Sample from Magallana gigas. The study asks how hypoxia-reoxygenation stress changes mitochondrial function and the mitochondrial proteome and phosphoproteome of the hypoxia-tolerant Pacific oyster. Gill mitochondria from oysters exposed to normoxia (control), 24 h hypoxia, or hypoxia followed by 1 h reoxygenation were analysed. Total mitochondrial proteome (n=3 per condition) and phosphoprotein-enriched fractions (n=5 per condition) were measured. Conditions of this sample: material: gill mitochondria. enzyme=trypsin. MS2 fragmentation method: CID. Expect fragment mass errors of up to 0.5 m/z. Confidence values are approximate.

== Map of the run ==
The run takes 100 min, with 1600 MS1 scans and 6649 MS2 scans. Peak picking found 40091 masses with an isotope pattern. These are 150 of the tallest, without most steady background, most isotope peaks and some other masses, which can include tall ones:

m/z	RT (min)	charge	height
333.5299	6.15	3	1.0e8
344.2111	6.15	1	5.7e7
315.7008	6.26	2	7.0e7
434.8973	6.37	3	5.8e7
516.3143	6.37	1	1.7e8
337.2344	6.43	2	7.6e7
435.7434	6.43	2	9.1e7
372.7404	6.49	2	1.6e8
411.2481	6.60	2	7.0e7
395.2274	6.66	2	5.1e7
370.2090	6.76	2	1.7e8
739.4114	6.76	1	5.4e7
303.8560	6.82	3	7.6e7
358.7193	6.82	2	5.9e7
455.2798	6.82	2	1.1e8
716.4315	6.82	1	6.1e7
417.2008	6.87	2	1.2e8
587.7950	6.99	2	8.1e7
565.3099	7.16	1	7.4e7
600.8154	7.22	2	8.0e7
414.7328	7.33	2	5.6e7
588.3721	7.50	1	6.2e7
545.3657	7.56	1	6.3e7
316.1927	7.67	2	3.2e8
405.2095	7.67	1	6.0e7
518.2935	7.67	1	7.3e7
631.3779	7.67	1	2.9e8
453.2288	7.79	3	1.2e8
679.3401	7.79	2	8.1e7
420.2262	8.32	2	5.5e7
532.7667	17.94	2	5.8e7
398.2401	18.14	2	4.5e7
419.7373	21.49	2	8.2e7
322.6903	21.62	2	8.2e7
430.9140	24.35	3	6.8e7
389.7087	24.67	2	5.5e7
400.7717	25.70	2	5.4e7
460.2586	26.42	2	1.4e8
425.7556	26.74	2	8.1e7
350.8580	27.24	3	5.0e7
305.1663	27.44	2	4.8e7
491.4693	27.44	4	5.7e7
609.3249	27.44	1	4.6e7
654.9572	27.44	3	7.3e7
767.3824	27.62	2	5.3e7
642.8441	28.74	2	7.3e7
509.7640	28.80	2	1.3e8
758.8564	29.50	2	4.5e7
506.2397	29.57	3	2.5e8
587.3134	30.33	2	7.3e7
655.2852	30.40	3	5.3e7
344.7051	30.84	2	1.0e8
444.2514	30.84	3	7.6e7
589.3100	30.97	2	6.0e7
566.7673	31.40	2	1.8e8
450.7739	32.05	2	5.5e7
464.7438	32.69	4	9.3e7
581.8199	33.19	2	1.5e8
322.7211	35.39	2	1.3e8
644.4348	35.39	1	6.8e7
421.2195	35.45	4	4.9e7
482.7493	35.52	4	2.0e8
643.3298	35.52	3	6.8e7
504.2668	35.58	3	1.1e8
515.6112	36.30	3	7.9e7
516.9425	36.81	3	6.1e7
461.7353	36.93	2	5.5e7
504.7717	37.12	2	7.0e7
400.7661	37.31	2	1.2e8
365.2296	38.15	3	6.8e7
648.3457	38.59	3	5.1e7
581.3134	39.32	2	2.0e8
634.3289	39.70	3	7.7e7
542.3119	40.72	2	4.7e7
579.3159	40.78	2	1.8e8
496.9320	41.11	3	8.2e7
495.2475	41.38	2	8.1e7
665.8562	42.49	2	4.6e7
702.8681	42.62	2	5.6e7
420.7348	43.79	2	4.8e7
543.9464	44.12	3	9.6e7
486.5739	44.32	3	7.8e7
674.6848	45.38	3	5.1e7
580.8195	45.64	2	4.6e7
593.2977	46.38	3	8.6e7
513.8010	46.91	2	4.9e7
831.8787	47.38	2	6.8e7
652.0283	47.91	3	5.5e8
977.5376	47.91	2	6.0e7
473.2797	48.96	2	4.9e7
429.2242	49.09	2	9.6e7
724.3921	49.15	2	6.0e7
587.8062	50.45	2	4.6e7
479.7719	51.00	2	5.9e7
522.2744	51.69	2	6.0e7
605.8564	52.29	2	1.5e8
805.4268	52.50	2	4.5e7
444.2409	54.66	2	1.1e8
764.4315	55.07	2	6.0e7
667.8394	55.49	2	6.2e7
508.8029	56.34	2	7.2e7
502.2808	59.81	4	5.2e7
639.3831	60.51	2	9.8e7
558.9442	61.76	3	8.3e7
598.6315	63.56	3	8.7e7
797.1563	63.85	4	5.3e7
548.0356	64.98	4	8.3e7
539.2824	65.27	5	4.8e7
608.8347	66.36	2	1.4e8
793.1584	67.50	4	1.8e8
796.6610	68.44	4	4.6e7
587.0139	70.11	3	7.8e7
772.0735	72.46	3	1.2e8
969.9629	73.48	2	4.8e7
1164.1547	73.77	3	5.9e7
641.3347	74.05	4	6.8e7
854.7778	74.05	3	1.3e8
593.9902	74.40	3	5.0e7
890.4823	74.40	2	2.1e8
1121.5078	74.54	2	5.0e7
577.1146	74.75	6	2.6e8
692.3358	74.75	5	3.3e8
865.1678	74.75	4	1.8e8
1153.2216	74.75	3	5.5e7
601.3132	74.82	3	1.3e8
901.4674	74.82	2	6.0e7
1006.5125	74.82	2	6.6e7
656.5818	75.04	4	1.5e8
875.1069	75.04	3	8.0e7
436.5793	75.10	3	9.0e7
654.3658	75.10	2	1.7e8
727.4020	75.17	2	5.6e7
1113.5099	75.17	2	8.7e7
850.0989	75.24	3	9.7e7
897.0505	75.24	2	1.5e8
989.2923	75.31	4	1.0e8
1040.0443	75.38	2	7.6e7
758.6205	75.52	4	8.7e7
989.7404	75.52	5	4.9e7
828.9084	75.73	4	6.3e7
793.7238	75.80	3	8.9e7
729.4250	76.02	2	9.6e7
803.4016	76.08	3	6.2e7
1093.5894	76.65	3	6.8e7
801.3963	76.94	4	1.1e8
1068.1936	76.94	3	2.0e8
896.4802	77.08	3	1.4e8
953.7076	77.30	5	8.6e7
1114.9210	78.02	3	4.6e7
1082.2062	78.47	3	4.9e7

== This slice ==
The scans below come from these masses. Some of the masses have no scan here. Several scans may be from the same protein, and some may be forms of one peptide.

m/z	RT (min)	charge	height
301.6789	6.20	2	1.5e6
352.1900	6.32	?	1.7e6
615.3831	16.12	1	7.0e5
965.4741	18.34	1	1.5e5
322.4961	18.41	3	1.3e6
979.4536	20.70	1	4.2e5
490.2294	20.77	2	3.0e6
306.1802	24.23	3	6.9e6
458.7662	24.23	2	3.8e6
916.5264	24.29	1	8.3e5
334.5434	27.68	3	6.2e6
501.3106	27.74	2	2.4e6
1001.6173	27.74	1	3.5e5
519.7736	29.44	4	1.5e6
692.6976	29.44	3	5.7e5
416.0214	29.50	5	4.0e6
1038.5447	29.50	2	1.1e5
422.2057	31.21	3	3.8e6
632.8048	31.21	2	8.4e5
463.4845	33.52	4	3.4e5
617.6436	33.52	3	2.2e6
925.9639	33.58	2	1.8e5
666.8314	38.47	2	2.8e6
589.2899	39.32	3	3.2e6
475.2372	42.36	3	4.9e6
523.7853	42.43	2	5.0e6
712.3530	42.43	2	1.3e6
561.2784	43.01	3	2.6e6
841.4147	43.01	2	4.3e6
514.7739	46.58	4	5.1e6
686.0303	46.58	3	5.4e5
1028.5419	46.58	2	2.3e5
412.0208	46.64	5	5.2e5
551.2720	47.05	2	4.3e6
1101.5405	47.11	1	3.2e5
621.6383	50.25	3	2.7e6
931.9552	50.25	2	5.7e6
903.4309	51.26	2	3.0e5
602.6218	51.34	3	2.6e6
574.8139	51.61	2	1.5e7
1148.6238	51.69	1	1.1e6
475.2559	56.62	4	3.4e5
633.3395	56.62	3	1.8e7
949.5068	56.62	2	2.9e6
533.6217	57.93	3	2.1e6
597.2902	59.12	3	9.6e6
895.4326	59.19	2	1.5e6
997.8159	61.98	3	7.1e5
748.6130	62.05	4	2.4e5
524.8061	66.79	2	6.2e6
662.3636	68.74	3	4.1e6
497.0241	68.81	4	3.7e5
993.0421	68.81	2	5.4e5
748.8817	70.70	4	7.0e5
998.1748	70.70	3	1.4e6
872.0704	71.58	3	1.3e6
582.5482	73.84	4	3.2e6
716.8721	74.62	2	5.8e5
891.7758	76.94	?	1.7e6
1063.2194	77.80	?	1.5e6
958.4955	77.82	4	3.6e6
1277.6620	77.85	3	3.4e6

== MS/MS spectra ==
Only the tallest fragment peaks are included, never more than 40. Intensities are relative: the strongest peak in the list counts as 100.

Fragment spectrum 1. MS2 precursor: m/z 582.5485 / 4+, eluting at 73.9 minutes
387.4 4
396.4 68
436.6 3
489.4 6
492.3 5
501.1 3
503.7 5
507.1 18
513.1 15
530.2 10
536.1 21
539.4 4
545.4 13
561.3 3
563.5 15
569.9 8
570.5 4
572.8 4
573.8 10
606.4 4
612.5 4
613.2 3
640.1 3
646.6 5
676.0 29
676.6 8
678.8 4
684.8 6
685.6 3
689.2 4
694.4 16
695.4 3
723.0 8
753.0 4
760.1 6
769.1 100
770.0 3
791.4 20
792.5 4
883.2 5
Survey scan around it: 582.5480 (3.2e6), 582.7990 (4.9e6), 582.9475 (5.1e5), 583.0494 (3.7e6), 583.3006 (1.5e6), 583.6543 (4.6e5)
Call: WIHKLDFPTPDWPMATFPK
Estimated probability: 99%
From: (S)-3-amino-2-methylpropionate transaminase (CGI_10025808, K1QXS3, Magallana gigas)
Peak identities: y7++ = 396.4, y4 = 492.3, b12+++ = 513.1, y5-H2O or b13+++ = 545.4, y5 = 563.5, b9++ = 569.9, b11++ = 676.0, y6 or y12++ = 694.4, b12++ = 769.1, y7 = 791.4, y7 isotope = 792.5, b14++ = 883.2

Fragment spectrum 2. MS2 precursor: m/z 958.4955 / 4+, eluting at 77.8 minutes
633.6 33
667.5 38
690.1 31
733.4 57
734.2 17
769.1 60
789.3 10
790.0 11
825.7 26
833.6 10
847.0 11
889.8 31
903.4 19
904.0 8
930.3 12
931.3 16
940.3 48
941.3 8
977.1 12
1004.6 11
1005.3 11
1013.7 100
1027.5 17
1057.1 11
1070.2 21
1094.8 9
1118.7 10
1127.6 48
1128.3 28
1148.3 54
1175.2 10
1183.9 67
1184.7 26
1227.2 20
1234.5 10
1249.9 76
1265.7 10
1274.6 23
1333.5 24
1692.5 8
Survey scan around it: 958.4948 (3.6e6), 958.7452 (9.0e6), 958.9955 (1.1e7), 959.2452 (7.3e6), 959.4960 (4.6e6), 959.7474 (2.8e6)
Call: SQGNYIADVDGNVMLDIFTQIASIPIGYNHPNLLK
Estimated probability: 99%
From: (S)-3-amino-2-methylpropionate transaminase (CGI_10025808, K1QXS3, Magallana gigas)
Peak identities: y11++ = 633.6, b13++ = 667.5, y12++ = 690.1, y14++ = 769.1, y15++ = 825.7, y22+++ = 833.6, b16++ = 847.0, y16++ = 889.8, b17++ = 903.4, b9-NH3 or y17-H2O++ = 931.3, y17++ = 940.3, b18++ = 977.1, y18-H2O++ = 1004.6, y18++ = 1013.7, y29+++ = 1057.1, y19++ = 1070.2, y30+++ = 1094.8, y20-H2O++ = 1118.7, y20++ = 1127.6, b21++ = 1148.3, b22++ = 1183.9, b23++ = 1227.2, b12 = 1234.5, y22++ = 1249.9, y11 = 1265.7, b24-H2O++ = 1274.6, b13 = 1333.5

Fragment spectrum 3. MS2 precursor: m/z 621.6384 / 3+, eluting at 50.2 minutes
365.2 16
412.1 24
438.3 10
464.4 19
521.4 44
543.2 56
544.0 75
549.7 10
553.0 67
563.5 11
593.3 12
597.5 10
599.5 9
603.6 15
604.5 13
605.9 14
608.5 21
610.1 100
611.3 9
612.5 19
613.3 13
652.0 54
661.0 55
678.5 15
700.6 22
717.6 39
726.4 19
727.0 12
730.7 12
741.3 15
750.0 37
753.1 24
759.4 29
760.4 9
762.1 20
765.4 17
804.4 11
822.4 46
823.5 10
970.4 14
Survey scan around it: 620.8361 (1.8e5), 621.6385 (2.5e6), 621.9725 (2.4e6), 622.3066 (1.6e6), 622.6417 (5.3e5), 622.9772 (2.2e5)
Call: VGALAMSEPNAGSDVVSMK
Estimated probability: 99%
From: Isovaleryl-CoA dehydrogenase, mitochondrial (CGI_10020389, K1R8B2, Magallana gigas)
Peak identities: y3 = 365.2, y4 = 464.4, b11++ = 521.4, b6 = 543.2, b12++ = 549.7, y11++ = 553.0, b13++ = 593.3, y13++ = 661.0, y6 = 678.5, b15++ = 700.6, y14++ = 726.4, b16++ = 750.0, b8 = 759.4, b8 isotope = 760.4, y15++ = 762.1, y7 = 765.4, y8-H2O = 804.4, y8 = 822.4, y8 isotope = 823.5, b10 = 970.4

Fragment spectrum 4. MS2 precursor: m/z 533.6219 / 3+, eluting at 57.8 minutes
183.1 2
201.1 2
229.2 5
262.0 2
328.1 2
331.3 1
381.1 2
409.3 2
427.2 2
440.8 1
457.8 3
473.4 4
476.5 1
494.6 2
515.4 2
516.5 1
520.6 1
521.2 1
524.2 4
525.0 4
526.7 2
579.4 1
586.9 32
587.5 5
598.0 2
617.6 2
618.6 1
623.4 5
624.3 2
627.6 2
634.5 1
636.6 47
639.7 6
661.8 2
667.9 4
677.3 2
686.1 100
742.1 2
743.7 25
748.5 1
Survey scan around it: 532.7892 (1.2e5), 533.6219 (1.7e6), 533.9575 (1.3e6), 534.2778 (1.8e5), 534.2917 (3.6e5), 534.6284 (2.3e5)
Call: LDVVNLQEELDRR
Estimated probability: 99%
From: 33 kDa inner dynein arm light chain, axonemal (A0A8W8NK98, Magallana gigas)
Peak identities: b2 = 229.2, y11+++ = 457.8, y7++ = 473.4, b5-NH3 = 524.2, y9++ = 586.9, y10++ = 636.6, y11++ = 686.1, y12++ = 743.7

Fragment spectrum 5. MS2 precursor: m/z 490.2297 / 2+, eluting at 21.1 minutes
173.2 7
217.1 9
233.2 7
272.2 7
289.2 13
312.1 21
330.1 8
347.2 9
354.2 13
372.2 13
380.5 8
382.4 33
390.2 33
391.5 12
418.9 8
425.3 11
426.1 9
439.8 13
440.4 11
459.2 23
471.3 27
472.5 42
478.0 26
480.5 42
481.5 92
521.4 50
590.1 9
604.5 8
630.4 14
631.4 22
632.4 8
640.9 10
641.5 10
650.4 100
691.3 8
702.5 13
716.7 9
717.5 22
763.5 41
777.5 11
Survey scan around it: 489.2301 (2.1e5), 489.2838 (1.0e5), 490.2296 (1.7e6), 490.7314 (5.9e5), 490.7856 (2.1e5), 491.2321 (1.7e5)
Call: DTIEMTNR
Estimated probability: 99%
From: 4-hydroxy-2-oxoglutarate aldolase, mitochondrial (A0A8W8J396, Magallana gigas)
Peak identities: b2 = 217.1, y2-NH3 = 272.2, y2 = 289.2, b3-H2O = 312.1, b3 = 330.1, y3-H2O = 372.2, y6++ = 382.4, y3 = 390.2, b4 = 459.2, parent-H2O++ = 481.5, y4 = 521.4, y5 = 650.4, b6 = 691.3, y6 = 763.5

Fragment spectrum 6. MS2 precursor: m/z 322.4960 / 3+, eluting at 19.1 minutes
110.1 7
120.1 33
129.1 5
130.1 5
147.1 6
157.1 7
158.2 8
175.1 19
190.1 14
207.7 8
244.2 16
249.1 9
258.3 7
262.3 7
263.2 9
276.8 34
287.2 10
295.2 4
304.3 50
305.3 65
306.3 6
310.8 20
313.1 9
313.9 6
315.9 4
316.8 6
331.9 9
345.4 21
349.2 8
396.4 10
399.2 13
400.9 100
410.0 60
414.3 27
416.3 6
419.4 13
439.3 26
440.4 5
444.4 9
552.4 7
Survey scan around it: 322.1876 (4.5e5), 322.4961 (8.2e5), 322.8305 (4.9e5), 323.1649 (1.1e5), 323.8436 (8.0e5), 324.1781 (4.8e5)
Call: FEHIYEK
Estimated probability: 98%
From: Alpha-mannosidase (A0A8W8ILW0, Magallana gigas)
Peak identities: H immonium = 110.1, F immonium = 120.1, y1-H2O = 129.1, y1 = 147.1, b3++ = 207.7, a2 = 249.1, y2-H2O = 258.3, y4++ = 276.8, y5++ = 345.4, y6++ = 410.0, b3 = 414.3, y3 = 439.3, y3 isotope = 440.4, y4 = 552.4

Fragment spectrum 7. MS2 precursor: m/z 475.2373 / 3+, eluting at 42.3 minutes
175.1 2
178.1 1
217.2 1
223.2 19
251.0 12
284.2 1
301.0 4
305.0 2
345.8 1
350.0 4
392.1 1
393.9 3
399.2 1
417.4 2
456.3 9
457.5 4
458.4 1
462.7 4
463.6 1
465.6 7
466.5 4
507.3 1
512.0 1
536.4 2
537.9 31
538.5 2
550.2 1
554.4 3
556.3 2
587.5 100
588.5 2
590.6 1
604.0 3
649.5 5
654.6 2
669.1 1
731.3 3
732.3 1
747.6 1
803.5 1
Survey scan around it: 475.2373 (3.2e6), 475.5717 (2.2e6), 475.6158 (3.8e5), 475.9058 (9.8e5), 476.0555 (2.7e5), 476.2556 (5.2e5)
Call: SYVYNVAHSLDR
Estimated probability: 99%
From: Isovaleryl-CoA dehydrogenase, mitochondrial (CGI_10020389, K1R8B2, Magallana gigas)
Peak identities: a2 = 223.2, b2 = 251.0, b3 = 350.0, y8++ = 456.3, y9++ = 537.9, y10++ = 587.5

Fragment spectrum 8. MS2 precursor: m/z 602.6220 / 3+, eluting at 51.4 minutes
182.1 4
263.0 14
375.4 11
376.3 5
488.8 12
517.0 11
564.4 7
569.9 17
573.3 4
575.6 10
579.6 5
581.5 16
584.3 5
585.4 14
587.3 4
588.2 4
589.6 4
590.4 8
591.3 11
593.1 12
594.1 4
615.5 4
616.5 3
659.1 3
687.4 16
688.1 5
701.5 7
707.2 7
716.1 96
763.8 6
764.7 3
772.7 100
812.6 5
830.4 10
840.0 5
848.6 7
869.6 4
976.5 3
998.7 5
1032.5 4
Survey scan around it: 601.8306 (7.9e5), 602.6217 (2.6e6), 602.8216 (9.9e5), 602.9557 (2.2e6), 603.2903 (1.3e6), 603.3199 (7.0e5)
Call: DM(+15.99)LGGNGISDEYHIIR
Estimated probability: 99%
From: glutaryl-CoA dehydrogenase (ETF) (A0A8W8I674, Magallana gigas)
Peak identities: b2 = 263.0, b10++ = 488.8, y8++ = 517.0, y9++ = 573.3, b6-NH3 = 587.3, y10-H2O++ = 593.1, y11++ = 659.1, y12++ = 687.4, y5 = 701.5, y13++ = 716.1, y14++ = 772.7, y6-H2O = 812.6, y6 = 830.4, b10 = 976.5, y8 = 1032.5

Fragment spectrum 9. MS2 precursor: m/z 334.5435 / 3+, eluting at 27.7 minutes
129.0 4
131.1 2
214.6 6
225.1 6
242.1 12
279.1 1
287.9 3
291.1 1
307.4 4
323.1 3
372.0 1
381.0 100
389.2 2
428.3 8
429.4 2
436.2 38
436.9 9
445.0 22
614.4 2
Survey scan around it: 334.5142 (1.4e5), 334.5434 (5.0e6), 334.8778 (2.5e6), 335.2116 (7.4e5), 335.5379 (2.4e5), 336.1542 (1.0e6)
Call: IQFGKPLAK
Estimated probability: 99%
From: glutaryl-CoA dehydrogenase (ETF) (A0A8W8I674, Magallana gigas)
Peak identities: y1-H2O = 129.0, b2-NH3 = 225.1, b2 = 242.1, b5++ = 287.9, y6++ = 307.4, y7++ = 381.0, b3 = 389.2, y4 or b8++ = 428.3, y8-NH3++ or y8-H2O++ = 436.2, y8++ = 445.0

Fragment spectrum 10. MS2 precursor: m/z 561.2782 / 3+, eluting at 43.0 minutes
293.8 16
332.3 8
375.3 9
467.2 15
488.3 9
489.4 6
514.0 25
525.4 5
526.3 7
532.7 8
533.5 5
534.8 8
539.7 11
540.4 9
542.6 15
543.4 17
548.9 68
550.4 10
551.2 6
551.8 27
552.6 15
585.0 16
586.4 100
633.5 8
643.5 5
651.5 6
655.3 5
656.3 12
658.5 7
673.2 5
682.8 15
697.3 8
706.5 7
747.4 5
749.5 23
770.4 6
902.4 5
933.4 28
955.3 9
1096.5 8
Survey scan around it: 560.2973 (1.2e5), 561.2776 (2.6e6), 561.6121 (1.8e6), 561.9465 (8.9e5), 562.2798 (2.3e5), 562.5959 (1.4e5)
Call: TSEPVAANYYPINSR
Estimated probability: 99%
From: Alpha-mannosidase (A0A8W8ILW0, Magallana gigas)
Peak identities: y5++ = 293.8, y6++ = 375.3, b9++ = 467.2, y8++ = 514.0, b10-H2O++ = 539.7, b10++ = 548.9, y10++ = 585.0, y5 = 586.4, b7 = 656.3, y12++ = 682.8, y13++ = 747.4, y6 = 749.5, b8 = 770.4, b9 = 933.4, b10 = 1096.5

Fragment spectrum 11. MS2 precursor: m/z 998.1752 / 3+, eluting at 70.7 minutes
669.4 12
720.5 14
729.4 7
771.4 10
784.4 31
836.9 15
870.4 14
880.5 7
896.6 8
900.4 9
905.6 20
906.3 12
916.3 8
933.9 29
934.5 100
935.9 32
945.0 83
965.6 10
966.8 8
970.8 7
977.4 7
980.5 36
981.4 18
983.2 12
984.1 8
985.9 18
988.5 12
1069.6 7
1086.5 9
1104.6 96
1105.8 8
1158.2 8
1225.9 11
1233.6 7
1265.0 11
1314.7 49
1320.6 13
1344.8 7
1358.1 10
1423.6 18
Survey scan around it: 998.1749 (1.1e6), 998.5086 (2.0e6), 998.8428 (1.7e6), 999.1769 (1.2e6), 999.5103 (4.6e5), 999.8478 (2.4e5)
Relative to scan 3, this peptide measures about 1129.61 Da heavier. Shifted by that mass, divided by the ion's charge: scan 3's b13++ to 1158.2 (b23++ here), b15++ to 1265.0 (b25++ here), b16++ to 1314.7 (b26++ here).
Call: YLPELISGEKVGALAMSEPNAGSDVVSMK
Estimated probability: 90%
From: Isovaleryl-CoA dehydrogenase, mitochondrial (CGI_10020389, K1R8B2, Magallana gigas)
Peak identities: b6 = 729.4, b15++ = 771.4, b16++ = 836.9, b17++ = 880.5, y27+++ = 906.3, b18-H2O++ = 935.9, b18++ = 945.0, b21++ or y11-H2O = 1086.5, y11 = 1104.6, y11 isotope = 1105.8, b23++ = 1158.2, y12 = 1233.6, b25++ = 1265.0, b26++ = 1314.7, y13 = 1320.6, b27++ = 1358.1, b28++ = 1423.6

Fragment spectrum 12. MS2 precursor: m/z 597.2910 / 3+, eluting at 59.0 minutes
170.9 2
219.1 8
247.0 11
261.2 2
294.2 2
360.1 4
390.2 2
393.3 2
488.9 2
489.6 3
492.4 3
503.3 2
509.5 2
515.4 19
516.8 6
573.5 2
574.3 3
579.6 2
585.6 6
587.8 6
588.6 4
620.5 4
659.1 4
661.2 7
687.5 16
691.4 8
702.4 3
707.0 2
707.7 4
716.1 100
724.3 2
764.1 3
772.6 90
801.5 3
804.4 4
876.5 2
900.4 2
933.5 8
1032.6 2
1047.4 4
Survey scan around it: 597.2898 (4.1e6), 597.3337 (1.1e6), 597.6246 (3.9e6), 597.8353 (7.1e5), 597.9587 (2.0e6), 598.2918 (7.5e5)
Compared with scan 8, this peptide measures about 15.99 Da lighter. The peaks in common include scan 8's y8, y8++, y11++, y12++, y13++ and y14++. Shifted by that mass: scan 8's b2 to 247.0.
Call: DMLGGNGISDEYHIIR
Estimated probability: 90%
From: glutaryl-CoA dehydrogenase (ETF) (A0A8W8I674, Magallana gigas)
Peak identities: a2 = 219.1, b2 = 247.0, b3 = 360.1, y14+++ = 515.4, y8++ = 516.8, y11++ = 659.1, y12++ = 687.5, y13++ = 716.1, y14++ = 772.6, y8 = 1032.6

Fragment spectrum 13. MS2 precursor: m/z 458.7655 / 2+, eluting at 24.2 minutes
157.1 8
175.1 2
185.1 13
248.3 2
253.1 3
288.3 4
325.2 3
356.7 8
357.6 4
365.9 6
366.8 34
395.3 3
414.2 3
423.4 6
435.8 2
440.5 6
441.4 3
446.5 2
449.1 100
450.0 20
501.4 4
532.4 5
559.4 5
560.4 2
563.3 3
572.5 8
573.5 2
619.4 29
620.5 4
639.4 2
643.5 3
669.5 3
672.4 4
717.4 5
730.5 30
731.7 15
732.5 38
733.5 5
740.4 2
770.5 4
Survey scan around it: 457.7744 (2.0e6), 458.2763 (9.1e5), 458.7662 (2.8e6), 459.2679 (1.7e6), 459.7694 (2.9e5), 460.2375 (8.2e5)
Call: ALISHFTK
Estimated probability: 99%
From: 4-hydroxy-2-oxoglutarate aldolase, mitochondrial (A0A8W8J396, Magallana gigas)
Peak identities: a2 = 157.1, b2 = 185.1, y2 = 248.3, y6++ = 366.8, y3 = 395.3, y7++ = 423.4, y4 = 532.4, y5 = 619.4, y5 isotope = 620.5, b6 = 669.5, y6 = 732.5, y6 isotope = 733.5, b7 = 770.5

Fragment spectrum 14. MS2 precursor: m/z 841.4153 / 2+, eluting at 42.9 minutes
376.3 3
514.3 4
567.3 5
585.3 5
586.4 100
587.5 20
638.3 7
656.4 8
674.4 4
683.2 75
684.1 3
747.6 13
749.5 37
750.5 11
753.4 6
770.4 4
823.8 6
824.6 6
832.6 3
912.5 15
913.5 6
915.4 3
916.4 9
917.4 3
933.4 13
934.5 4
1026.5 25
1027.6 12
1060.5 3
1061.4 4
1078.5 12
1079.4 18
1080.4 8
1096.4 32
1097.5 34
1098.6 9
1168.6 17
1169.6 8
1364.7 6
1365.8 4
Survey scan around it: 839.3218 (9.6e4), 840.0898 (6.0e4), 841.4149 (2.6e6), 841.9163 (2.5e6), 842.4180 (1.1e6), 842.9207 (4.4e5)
The same neutral mass as scan 10, at another charge and at about the same time. Recurring here: that scan's b7, b8, b9, b10, y5, y6, y12++ and y13++.
Call: TSEPVAANYYPINSR
Estimated probability: 99%
From: Alpha-mannosidase (A0A8W8ILW0, Magallana gigas)
Peak identities: y3 = 376.3, b5 = 514.3, b6-H2O = 567.3, b6 = 585.3, y5 = 586.4, y5 isotope = 587.5, b7-H2O = 638.3, b7 = 656.4, y12++ = 683.2, y13++ = 747.6, y6 = 749.5, y6 isotope = 750.5, b8-NH3 = 753.4, b8 = 770.4, parent-H2O++ = 832.6, y7 = 912.5, y7 isotope = 913.5, b9-H2O = 915.4, b9-NH3 = 916.4, b9-NH3 isotope = 917.4, b9 = 933.4, b9 isotope = 934.5, y8 = 1026.5, y8 isotope = 1027.6, b10-H2O = 1078.5, b10-NH3 = 1079.4, b10 = 1096.4, y9 = 1097.5, y9 isotope = 1098.6, y10 = 1168.6, y10 isotope = 1169.6, y12 = 1364.7, y12 isotope = 1365.8

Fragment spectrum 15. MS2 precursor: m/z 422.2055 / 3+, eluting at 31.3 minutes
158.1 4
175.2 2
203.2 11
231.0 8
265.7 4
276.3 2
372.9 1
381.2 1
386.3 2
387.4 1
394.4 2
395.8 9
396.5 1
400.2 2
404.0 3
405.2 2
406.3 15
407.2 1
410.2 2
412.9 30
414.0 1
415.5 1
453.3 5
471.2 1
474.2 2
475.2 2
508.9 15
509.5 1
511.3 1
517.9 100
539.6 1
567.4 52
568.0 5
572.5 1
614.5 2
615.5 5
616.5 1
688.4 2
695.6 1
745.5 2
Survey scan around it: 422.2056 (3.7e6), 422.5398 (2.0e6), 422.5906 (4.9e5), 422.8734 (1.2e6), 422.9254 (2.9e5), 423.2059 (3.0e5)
Call: MVEDMENKIR
Estimated probability: 99%
From: F-actin-capping protein subunit beta (A0A8W8KF29, Magallana gigas)
Peak identities: y1-NH3 = 158.1, a2 = 203.2, b2 = 231.0, y4++ = 265.7, y6++ = 395.8, y7++ = 453.3, b4 = 475.2, y8-H2O++ = 508.9, y8++ = 517.9, y9++ = 567.4

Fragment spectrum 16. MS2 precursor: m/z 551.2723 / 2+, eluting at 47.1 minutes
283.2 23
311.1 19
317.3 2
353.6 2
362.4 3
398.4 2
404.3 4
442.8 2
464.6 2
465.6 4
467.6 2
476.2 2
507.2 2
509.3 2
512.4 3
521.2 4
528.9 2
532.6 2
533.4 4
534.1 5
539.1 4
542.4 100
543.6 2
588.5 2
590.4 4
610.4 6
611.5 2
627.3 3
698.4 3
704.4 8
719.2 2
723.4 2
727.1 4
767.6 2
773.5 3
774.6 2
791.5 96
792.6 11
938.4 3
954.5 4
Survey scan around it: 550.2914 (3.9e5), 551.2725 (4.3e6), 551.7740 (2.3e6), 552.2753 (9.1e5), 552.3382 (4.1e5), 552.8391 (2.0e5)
Call: FYSNWSGLK
Estimated probability: 99%
From: Alpha-mannosidase (A0A8W8ILW0, Magallana gigas)
Peak identities: a2 = 283.2, b2 = 311.1, y3 = 317.3, y4 = 404.3, b4 = 512.4, parent-H2O++ = 542.4, y5 = 590.4, b5 = 698.4, y6 = 704.4, y7 = 791.5, y7 isotope = 792.6, b8-NH3 = 938.4, y8 = 954.5

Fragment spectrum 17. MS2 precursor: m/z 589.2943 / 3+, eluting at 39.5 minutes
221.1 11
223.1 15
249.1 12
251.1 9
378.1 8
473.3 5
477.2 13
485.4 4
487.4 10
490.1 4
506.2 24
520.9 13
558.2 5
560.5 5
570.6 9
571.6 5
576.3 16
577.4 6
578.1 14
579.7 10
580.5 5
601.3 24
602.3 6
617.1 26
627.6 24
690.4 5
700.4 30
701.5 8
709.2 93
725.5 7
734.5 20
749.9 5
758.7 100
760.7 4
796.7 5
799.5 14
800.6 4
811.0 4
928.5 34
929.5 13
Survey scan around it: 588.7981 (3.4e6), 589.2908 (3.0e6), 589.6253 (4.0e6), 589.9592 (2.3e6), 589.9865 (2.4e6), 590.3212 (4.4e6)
Against scan 7, this peptide measures about 342.17 Da heavier. The peaks in common include scan 7's b2. Shifted by that mass, divided by the ion's charge: that scan's y8++ to 627.6 (y11++ here), y9++ to 709.2 (y12++ here), y10++ to 758.7 (y13++ here).
Call: SYVYNVAHSLDRGER
Estimated probability: 90%
From: Isovaleryl-CoA dehydrogenase, mitochondrial (CGI_10020389, K1R8B2, Magallana gigas)
Peak identities: a2 = 223.1, b2 = 251.1, y13+++ = 506.2, y9++ = 520.9, y14+++ = 560.5, y10++ = 570.6, y11++ = 627.6, y12++ = 709.2, y13++ = 758.7, b14++ = 796.7

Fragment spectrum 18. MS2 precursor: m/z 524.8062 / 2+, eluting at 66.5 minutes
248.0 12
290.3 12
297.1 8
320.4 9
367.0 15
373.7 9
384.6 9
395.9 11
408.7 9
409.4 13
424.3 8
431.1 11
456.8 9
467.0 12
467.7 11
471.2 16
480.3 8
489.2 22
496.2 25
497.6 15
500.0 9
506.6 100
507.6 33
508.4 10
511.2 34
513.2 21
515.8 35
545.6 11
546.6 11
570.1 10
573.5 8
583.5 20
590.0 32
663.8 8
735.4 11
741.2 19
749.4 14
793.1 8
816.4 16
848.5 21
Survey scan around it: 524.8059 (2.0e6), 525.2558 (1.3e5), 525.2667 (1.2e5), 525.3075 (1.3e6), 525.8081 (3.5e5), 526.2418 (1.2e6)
Call: no reliable match

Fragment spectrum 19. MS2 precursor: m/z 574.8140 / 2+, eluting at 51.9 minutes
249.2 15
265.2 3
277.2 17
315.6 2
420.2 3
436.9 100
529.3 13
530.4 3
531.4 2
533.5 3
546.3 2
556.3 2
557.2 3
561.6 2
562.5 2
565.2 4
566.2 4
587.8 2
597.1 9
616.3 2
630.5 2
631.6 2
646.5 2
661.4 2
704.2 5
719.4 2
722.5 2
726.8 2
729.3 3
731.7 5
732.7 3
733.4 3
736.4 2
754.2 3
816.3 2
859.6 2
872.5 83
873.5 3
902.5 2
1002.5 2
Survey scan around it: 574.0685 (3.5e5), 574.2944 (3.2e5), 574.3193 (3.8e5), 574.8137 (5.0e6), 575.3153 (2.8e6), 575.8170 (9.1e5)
Call: YLPELISGEK
Estimated probability: 99%
From: Isovaleryl-CoA dehydrogenase, mitochondrial (CGI_10020389, K1R8B2, Magallana gigas)
Peak identities: a2 = 249.2, b2 = 277.2, y4 = 420.2, y8++ = 436.9, b5 = 616.3, y6 = 646.5, y8 = 872.5, b8 = 873.5, b9 = 1002.5

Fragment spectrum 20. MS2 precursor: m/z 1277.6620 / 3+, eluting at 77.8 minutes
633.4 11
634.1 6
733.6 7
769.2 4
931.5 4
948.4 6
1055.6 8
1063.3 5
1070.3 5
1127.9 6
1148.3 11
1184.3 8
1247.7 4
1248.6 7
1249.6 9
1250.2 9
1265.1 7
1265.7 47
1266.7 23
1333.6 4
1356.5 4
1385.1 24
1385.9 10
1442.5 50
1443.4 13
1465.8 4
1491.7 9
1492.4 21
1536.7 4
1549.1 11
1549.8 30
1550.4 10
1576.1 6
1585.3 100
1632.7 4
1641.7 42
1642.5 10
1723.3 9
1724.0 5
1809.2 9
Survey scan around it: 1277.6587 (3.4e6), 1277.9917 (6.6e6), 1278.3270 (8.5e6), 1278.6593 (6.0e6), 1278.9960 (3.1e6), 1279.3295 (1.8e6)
Same neutral mass as scan 2, in a different charge state and at about the same time. Shared peaks include that scan's b13, b21++, y11, y11++, y14++, y19++, y20++ and y22++.
Call: SQGNYIADVDGNVMLDIFTQIASIPIGYNHPNLLK
Estimated probability: 90%
From: (S)-3-amino-2-methylpropionate transaminase (CGI_10025808, K1QXS3, Magallana gigas)
Peak identities: y11++ = 633.4, y13++ = 733.6, y14++ = 769.2, b9 = 948.4, y9 = 1055.6, b10 = 1063.3, y19++ = 1070.3, y20++ = 1127.9, b21++ = 1148.3, y21++ = 1184.3, y11-H2O = 1247.7, y22++ = 1249.6, y11 = 1265.7, y11 isotope = 1266.7, b13 = 1333.6, y24++ = 1356.5, y25++ = 1385.1, y26++ = 1442.5, y13 = 1465.8, y27++ = 1491.7, y14 = 1536.7, y28++ = 1549.1, y30++ = 1641.7, y31++ = 1723.3

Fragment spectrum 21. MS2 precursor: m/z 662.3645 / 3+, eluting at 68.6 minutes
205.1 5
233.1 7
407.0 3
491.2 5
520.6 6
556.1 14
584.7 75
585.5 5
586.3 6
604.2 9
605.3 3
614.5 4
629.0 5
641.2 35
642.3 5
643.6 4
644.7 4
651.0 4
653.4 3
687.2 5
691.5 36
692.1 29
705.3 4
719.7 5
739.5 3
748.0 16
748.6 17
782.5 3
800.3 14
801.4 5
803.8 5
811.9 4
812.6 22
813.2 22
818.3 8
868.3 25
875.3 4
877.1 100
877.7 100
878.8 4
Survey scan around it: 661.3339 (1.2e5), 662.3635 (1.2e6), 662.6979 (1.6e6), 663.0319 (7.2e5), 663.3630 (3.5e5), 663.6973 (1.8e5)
Call: TMEELTLGANLPLADLKR
Estimated probability: 90%
From: Alpha-mannosidase (A0A8W8ILW0, Magallana gigas)
Peak identities: a2 = 205.1, b2 = 233.1, b4 = 491.2, y10++ = 556.1, y11++ = 584.7, b5-H2O = 586.3, b5 = 604.2, b5 isotope = 605.3, y12++ = 641.2, b6-H2O = 687.2, y13++ = 691.5, b6 = 705.3, y14++ = 748.0, b7-H2O = 800.3, b7-H2O isotope = 801.4, y7 or y15++ = 812.6, b7 = 818.3, y16-H2O++ or y16-NH3++ = 868.3, b8 = 875.3, y16++ = 877.1

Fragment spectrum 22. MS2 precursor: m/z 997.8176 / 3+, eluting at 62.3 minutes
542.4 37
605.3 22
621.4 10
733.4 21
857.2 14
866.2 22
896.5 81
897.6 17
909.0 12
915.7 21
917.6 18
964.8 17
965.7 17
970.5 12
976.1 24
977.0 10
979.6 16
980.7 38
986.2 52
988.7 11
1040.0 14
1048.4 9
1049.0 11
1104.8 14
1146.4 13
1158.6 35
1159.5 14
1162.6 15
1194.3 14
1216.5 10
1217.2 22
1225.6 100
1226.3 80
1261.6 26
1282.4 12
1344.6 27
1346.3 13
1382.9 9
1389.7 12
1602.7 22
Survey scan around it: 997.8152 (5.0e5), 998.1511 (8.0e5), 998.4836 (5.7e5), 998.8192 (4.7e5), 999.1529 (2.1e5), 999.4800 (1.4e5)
Call: WNKIPFGGYVVQGSNGEYVYQTAEER
Estimated probability: 90%
From: 4-hydroxy-2-oxoglutarate aldolase, mitochondrial (A0A8W8J396, Magallana gigas)
Peak identities: b4 = 542.4, y5 = 605.3, b5-H2O = 621.4, y6 = 733.4, y15++ = 866.2, y7 = 896.5, y7 isotope = 897.6, y16++ = 915.7, b17++ = 917.6, y17++ = 964.8, b19++ = 1048.4, y9 = 1158.6, y9 isotope = 1159.5, b10 = 1162.6, b21++ = 1194.3, y22++ = 1225.6, b11 = 1261.6, y23++ = 1282.4, y11 or b24++ = 1344.6, y24++ = 1346.3, b12 = 1389.7, y14 = 1602.7

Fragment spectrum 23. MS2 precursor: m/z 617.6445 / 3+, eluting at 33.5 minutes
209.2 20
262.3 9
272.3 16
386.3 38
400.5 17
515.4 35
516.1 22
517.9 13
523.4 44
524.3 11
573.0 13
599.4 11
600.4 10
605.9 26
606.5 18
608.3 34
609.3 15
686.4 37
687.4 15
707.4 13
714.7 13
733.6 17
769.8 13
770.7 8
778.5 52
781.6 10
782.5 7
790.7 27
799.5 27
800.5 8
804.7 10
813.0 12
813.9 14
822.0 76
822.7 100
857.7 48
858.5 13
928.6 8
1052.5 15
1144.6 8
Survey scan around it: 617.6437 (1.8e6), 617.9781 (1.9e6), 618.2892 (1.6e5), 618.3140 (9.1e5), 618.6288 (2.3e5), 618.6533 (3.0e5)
Call: HASQAIVDTELYHNPR
Estimated probability: 99%
From: Uncharacterized protein (A0A8W8KDW3, Magallana gigas)
Peak identities: b2 = 209.2, y4++ = 262.3, y2 = 272.3, y3 = 386.3, y6++ = 400.5, y8++ = 515.4, b10-H2O++ = 517.9, y4 = 523.4, y4 isotope = 524.3, y9++ = 573.0, b6 = 608.3, b6 isotope = 609.3, y5 = 686.4, y5 isotope = 687.4, b7 = 707.4, y12++ = 714.7, b13++ = 733.6, y13++ = 778.5, b14-H2O++ = 781.6, b14++ = 790.7, y6 = 799.5, y6 isotope = 800.5, y14-H2O++ = 813.0, y14++ = 822.0, y15++ = 857.7, y7 = 928.6, b10 = 1052.5, y9 = 1144.6

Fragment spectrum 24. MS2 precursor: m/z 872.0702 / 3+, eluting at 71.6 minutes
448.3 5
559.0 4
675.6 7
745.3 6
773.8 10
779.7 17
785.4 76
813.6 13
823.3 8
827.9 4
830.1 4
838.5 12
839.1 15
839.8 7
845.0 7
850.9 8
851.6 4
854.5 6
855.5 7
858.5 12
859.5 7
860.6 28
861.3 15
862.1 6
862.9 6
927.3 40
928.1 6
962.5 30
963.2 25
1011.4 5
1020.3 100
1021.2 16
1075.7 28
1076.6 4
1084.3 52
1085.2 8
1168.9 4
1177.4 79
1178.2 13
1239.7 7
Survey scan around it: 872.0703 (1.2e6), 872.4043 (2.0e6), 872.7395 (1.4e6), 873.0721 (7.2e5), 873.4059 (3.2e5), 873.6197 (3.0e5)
Call: FNWQDALNM(+15.99)ESQLTEEEKMVR
Estimated probability: 80%
Not ruled out: FNWQDALNMESQLTEEEKM(+15.99)VR, probability 10%
The fragments leave the site open.
From: glutaryl-CoA dehydrogenase (ETF) (A0A8W8I674, Magallana gigas)
Peak identities for the leading candidate: b3 = 448.3, y11++ = 675.6, b6-NH3 = 745.3, y19+++ = 785.4, y13++ = 813.6, y20+++ = 823.3, b14-H2O++ = 839.1, b7-NH3 = 858.5, b7-NH3 isotope = 859.5, y14-H2O++ = 861.3, y15++ = 927.3, y16++ = 962.5, y17++ = 1020.3, y18++ = 1084.3, y19++ = 1177.4

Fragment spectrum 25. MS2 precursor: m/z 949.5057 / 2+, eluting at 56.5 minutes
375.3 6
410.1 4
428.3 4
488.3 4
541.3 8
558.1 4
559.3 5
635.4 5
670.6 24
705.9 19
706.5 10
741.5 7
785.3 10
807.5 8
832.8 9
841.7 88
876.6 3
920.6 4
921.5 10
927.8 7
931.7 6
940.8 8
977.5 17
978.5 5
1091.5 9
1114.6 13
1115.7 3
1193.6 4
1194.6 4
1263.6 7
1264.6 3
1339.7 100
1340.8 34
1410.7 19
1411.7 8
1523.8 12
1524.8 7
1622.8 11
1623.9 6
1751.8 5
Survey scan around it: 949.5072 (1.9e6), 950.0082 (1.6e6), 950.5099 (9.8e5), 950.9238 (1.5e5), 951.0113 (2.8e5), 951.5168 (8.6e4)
Call: TDLSAAPQHGITAFIVEK
Estimated probability: 99%
From: Isovaleryl-CoA dehydrogenase, mitochondrial (CGI_10020389, K1R8B2, Magallana gigas)
Peak identities: y3 = 375.3, y4 = 488.3, b6-H2O = 541.3, y10++ = 558.1, b6 = 559.3, y5 = 635.4, y12++ = 670.6, y13++ or b14++ = 705.9, y6 = 706.5, y14++ = 741.5, y15++ = 785.3, y7 = 807.5, y16++ = 841.7, b17++ = 876.6, y8 = 920.6, b9 = 921.5, y9 = 977.5, b10 = 978.5, b11 = 1091.5, y10 = 1114.6, y10 isotope = 1115.7, b13 = 1263.6, b13 isotope = 1264.6, y12 = 1339.7, y12 isotope = 1340.8, b14 or y13 = 1410.7, b15 = 1523.8, b15 isotope = 1524.8, b16 = 1622.8, b16 isotope = 1623.9, b17 = 1751.8

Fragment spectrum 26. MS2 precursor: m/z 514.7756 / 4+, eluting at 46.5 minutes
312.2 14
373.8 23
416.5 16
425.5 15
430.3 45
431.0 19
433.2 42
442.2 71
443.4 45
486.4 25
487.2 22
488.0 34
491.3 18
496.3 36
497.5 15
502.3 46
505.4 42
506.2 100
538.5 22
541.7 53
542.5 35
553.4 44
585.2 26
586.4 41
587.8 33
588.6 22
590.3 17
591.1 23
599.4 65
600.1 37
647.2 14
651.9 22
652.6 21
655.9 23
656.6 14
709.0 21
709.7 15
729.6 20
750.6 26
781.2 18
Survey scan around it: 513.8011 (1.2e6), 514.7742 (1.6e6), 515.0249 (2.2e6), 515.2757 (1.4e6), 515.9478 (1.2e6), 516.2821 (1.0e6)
Call: GKHYLFLDTVQNSGALHR
Estimated probability: 99%
From: Alpha-mannosidase (A0A8W8ILW0, Magallana gigas)
Peak identities: y2 = 312.2, b6++ = 373.8, y3 = 425.5, b7++ = 430.3, b4 = 486.4, b8++ = 488.0, y9++ = 491.3, y4 = 496.3, y4 isotope = 497.5, b13+++ = 502.3, b9++ = 538.5, y10++ = 541.7, y5 = 553.4, b10++ = 587.8, b5 or y11++ = 599.4, b11++ = 651.9, y12++ = 655.9, b12++ = 709.0, y13++ = 729.6, b14++ = 781.2

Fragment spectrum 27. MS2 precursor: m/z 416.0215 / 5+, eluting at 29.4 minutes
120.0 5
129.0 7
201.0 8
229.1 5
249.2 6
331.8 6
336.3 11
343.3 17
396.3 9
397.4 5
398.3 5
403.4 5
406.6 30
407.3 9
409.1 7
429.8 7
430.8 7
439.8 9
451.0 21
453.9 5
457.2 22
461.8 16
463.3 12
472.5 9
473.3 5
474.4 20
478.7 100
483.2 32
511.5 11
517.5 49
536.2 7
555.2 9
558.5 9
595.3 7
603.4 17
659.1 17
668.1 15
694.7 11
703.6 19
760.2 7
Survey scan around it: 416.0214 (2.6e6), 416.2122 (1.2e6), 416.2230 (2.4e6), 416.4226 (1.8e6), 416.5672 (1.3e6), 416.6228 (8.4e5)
Call: FEHIYEKGENSALSKPVK
Estimated probability: 99%
From: Alpha-mannosidase (A0A8W8ILW0, Magallana gigas)
Peak identities: y1-H2O = 129.0, y2-NH3 = 229.1, a2 = 249.2, y6++ = 336.3, y3 = 343.3, b3-H2O = 396.3, y9++ = 472.5, b7++ = 474.4, y14+++ = 517.5, y15+++ = 555.2, y5 = 558.5, b11-H2O++ = 659.1, b11++ = 668.1, b12++ = 703.6, b13++ = 760.2

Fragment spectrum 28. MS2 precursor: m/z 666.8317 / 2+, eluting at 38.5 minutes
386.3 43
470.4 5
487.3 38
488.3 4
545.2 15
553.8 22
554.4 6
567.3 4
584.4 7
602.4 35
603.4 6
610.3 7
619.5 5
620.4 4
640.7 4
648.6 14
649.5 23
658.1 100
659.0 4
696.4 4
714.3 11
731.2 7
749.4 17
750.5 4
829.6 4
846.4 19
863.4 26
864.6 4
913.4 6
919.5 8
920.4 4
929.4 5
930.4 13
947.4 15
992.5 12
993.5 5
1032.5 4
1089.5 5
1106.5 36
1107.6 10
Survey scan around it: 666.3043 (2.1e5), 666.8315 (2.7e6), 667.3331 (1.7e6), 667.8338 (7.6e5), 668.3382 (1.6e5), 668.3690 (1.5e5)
Call: ILNENFDTPNR
Estimated probability: 99%
From: Ig-like domain-containing protein (A0A8W8KSN4, Magallana gigas)
Peak identities: y3 = 386.3, b4 = 470.4, y4 = 487.3, y4 isotope = 488.3, y9++ = 553.8, b5-NH3 = 567.3, y5 = 602.4, y5 isotope = 603.4, y10++ = 610.3, parent-H2O++ = 658.1, b6-NH3 = 714.3, y6 = 749.4, y6 isotope = 750.5, b7-NH3 = 829.6, b7 = 846.4, y7 = 863.4, y7 isotope = 864.6, a8 = 919.5, b8-H2O = 929.4, b8-NH3 = 930.4, b8 = 947.4, y8 = 992.5, y8 isotope = 993.5, y9-NH3 = 1089.5, y9 = 1106.5, y9 isotope = 1107.6

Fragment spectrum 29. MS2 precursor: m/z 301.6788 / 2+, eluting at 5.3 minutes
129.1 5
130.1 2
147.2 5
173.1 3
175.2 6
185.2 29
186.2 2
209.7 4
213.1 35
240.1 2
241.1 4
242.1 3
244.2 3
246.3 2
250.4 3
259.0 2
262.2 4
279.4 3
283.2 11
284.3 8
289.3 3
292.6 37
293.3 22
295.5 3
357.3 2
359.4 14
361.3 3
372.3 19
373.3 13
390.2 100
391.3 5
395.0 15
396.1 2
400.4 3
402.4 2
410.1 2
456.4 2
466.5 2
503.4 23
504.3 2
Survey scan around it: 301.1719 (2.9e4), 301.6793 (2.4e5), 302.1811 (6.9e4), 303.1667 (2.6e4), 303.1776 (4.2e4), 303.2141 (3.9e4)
Call: no peptide assigned

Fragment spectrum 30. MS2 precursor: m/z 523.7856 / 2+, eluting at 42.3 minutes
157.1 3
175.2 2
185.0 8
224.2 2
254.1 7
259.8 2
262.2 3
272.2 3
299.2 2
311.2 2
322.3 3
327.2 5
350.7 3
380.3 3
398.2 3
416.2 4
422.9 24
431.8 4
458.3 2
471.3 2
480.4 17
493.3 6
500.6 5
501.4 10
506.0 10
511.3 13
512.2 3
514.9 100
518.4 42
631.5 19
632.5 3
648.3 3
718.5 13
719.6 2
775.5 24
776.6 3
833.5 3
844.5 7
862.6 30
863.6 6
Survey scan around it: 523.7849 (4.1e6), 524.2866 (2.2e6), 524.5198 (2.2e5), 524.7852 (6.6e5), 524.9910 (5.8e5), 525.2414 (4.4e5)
Call: SPSGSLPVFR
Estimated probability: 99%
From: Metaxin-1 (A0A8W8HZA5, Magallana gigas)
Peak identities: y1 = 175.2, b2 = 185.0, b3-H2O = 254.1, b3 = 272.2, b4-H2O = 311.2, y2 = 322.3, b5-H2O = 398.2, b5 = 416.2, y8-H2O++ = 422.9, y8++ = 431.8, y9++ = 480.4, y4-NH3 or a6 = 501.4, b6-H2O = 511.3, b6-H2O isotope = 512.2, parent-H2O++ = 514.9, y4 = 518.4, y5 = 631.5, y5 isotope = 632.5, y6 = 718.5, y6 isotope = 719.6, y7 = 775.5, y7 isotope = 776.6, y8 = 862.6, y8 isotope = 863.6

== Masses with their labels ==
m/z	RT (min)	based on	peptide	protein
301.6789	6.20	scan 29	not assigned	-
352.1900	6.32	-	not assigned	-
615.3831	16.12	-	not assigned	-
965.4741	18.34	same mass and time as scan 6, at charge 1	FEHIYEK	Alpha-mannosidase (A0A8W8ILW0)
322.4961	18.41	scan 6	FEHIYEK	Alpha-mannosidase (A0A8W8ILW0)
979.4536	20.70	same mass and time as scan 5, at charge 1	DTIEMTNR	4-hydroxy-2-oxoglutarate aldolase, mitochondrial (A0A8W8J396)
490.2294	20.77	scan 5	DTIEMTNR	4-hydroxy-2-oxoglutarate aldolase, mitochondrial (A0A8W8J396)
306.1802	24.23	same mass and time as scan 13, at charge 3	ALISHFTK	4-hydroxy-2-oxoglutarate aldolase, mitochondrial (A0A8W8J396)
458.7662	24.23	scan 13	ALISHFTK	4-hydroxy-2-oxoglutarate aldolase, mitochondrial (A0A8W8J396)
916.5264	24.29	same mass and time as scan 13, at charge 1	ALISHFTK	4-hydroxy-2-oxoglutarate aldolase, mitochondrial (A0A8W8J396)
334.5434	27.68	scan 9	IQFGKPLAK	glutaryl-CoA dehydrogenase (ETF) (A0A8W8I674)
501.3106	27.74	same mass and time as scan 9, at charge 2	IQFGKPLAK	glutaryl-CoA dehydrogenase (ETF) (A0A8W8I674)
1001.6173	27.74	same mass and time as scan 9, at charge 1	IQFGKPLAK	glutaryl-CoA dehydrogenase (ETF) (A0A8W8I674)
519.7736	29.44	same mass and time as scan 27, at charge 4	FEHIYEKGENSALSKPVK	Alpha-mannosidase (A0A8W8ILW0)
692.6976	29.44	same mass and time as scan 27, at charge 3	FEHIYEKGENSALSKPVK	Alpha-mannosidase (A0A8W8ILW0)
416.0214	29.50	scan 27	FEHIYEKGENSALSKPVK	Alpha-mannosidase (A0A8W8ILW0)
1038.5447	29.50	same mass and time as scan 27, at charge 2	FEHIYEKGENSALSKPVK	Alpha-mannosidase (A0A8W8ILW0)
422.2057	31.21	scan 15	MVEDMENKIR	F-actin-capping protein subunit beta (A0A8W8KF29)
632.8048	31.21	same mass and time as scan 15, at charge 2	MVEDMENKIR	F-actin-capping protein subunit beta (A0A8W8KF29)
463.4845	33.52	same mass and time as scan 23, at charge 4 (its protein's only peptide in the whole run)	HASQAIVDTELYHNPR	Uncharacterized protein (A0A8W8KDW3) (rests on one peptide)
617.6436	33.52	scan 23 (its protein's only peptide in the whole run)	HASQAIVDTELYHNPR	Uncharacterized protein (A0A8W8KDW3) (rests on one peptide)
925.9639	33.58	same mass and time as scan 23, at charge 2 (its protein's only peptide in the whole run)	HASQAIVDTELYHNPR	Uncharacterized protein (A0A8W8KDW3) (rests on one peptide)
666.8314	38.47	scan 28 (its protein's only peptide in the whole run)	ILNENFDTPNR	Ig-like domain-containing protein (A0A8W8KSN4) (rests on one peptide)
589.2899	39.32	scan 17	SYVYNVAHSLDRGER	Isovaleryl-CoA dehydrogenase, mitochondrial (K1R8B2)
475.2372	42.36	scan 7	SYVYNVAHSLDR	Isovaleryl-CoA dehydrogenase, mitochondrial (K1R8B2)
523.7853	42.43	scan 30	SPSGSLPVFR	Metaxin-1 (A0A8W8HZA5)
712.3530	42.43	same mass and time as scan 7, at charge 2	SYVYNVAHSLDR	Isovaleryl-CoA dehydrogenase, mitochondrial (K1R8B2)
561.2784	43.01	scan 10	TSEPVAANYYPINSR	Alpha-mannosidase (A0A8W8ILW0)
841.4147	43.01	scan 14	TSEPVAANYYPINSR	Alpha-mannosidase (A0A8W8ILW0)
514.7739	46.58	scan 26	GKHYLFLDTVQNSGALHR	Alpha-mannosidase (A0A8W8ILW0)
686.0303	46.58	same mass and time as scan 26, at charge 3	GKHYLFLDTVQNSGALHR	Alpha-mannosidase (A0A8W8ILW0)
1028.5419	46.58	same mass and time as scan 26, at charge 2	GKHYLFLDTVQNSGALHR	Alpha-mannosidase (A0A8W8ILW0)
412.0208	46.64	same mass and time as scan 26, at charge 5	GKHYLFLDTVQNSGALHR	Alpha-mannosidase (A0A8W8ILW0)
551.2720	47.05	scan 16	FYSNWSGLK	Alpha-mannosidase (A0A8W8ILW0)
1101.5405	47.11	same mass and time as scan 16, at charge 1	FYSNWSGLK	Alpha-mannosidase (A0A8W8ILW0)
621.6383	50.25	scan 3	VGALAMSEPNAGSDVVSMK	Isovaleryl-CoA dehydrogenase, mitochondrial (K1R8B2)
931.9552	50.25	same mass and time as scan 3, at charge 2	VGALAMSEPNAGSDVVSMK	Isovaleryl-CoA dehydrogenase, mitochondrial (K1R8B2)
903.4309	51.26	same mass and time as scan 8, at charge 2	DM(+15.99)LGGNGISDEYHIIR	glutaryl-CoA dehydrogenase (ETF) (A0A8W8I674)
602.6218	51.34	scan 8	DM(+15.99)LGGNGISDEYHIIR	glutaryl-CoA dehydrogenase (ETF) (A0A8W8I674)
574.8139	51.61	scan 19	YLPELISGEK	Isovaleryl-CoA dehydrogenase, mitochondrial (K1R8B2)
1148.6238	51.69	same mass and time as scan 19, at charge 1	YLPELISGEK	Isovaleryl-CoA dehydrogenase, mitochondrial (K1R8B2)
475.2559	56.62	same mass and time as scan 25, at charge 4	TDLSAAPQHGITAFIVEK	Isovaleryl-CoA dehydrogenase, mitochondrial (K1R8B2)
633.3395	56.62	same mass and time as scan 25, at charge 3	TDLSAAPQHGITAFIVEK	Isovaleryl-CoA dehydrogenase, mitochondrial (K1R8B2)
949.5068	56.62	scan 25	TDLSAAPQHGITAFIVEK	Isovaleryl-CoA dehydrogenase, mitochondrial (K1R8B2)
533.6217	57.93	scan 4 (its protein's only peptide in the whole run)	LDVVNLQEELDRR	33 kDa inner dynein arm light chain, axonemal (A0A8W8NK98) (rests on one peptide)
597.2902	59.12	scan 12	DMLGGNGISDEYHIIR	glutaryl-CoA dehydrogenase (ETF) (A0A8W8I674)
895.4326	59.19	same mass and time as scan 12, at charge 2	DMLGGNGISDEYHIIR	glutaryl-CoA dehydrogenase (ETF) (A0A8W8I674)
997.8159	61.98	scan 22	WNKIPFGGYVVQGSNGEYVYQTAEER	4-hydroxy-2-oxoglutarate aldolase, mitochondrial (A0A8W8J396)
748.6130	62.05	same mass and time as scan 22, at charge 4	WNKIPFGGYVVQGSNGEYVYQTAEER	4-hydroxy-2-oxoglutarate aldolase, mitochondrial (A0A8W8J396)
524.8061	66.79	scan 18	not assigned	-
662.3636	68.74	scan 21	TMEELTLGANLPLADLKR	Alpha-mannosidase (A0A8W8ILW0)
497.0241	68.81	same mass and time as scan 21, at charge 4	TMEELTLGANLPLADLKR	Alpha-mannosidase (A0A8W8ILW0)
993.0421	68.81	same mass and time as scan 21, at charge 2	TMEELTLGANLPLADLKR	Alpha-mannosidase (A0A8W8ILW0)
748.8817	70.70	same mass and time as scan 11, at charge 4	YLPELISGEKVGALAMSEPNAGSDVVSMK	Isovaleryl-CoA dehydrogenase, mitochondrial (K1R8B2)
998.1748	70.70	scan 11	YLPELISGEKVGALAMSEPNAGSDVVSMK	Isovaleryl-CoA dehydrogenase, mitochondrial (K1R8B2)
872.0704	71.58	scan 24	FNWQDALNM(+15.99)ESQLTEEEKMVR (site uncertain)	glutaryl-CoA dehydrogenase (ETF) (A0A8W8I674)
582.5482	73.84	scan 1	WIHKLDFPTPDWPMATFPK	(S)-3-amino-2-methylpropionate transaminase (K1QXS3)
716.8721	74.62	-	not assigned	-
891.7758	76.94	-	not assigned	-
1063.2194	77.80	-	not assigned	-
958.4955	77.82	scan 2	SQGNYIADVDGNVMLDIFTQIASIPIGYNHPNLLK	(S)-3-amino-2-methylpropionate transaminase (K1QXS3)
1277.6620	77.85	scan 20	SQGNYIADVDGNVMLDIFTQIASIPIGYNHPNLLK	(S)-3-amino-2-methylpropionate transaminase (K1QXS3)

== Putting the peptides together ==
- Scans 1, 2 and 20: 2 peptides of (S)-3-amino-2-methylpropionate transaminase (CGI_10025808, K1QXS3, Magallana gigas). These scans cover residues 22-56 and 174-192 of its 443 residues.
- Scans 3, 7, 11, 17, 19 and 25: 6 peptides of Isovaleryl-CoA dehydrogenase, mitochondrial (CGI_10020389, K1R8B2, Magallana gigas). These scans cover residues 147-175, 209-226 and 386-400 of its 471 residues.
- Scans 5, 13 and 22: 3 peptides of 4-hydroxy-2-oxoglutarate aldolase, mitochondrial (A0A8W8J396, Magallana gigas). These scans cover residues 75-100, 128-135 and 160-167 of its 339 residues.
- Scans 6, 10, 14, 16, 21, 26 and 27: 6 peptides of Alpha-mannosidase (A0A8W8ILW0, Magallana gigas). These scans cover residues 760-774, 836-853, 881-889, 921-938 and 952-969 of its 1011 residues.
- Scans 8, 9, 12 and 24: 3 peptides of glutaryl-CoA dehydrogenase (ETF) (A0A8W8I674, Magallana gigas). These scans cover residues 47-67, 321-329 and 388-403 of its 438 residues.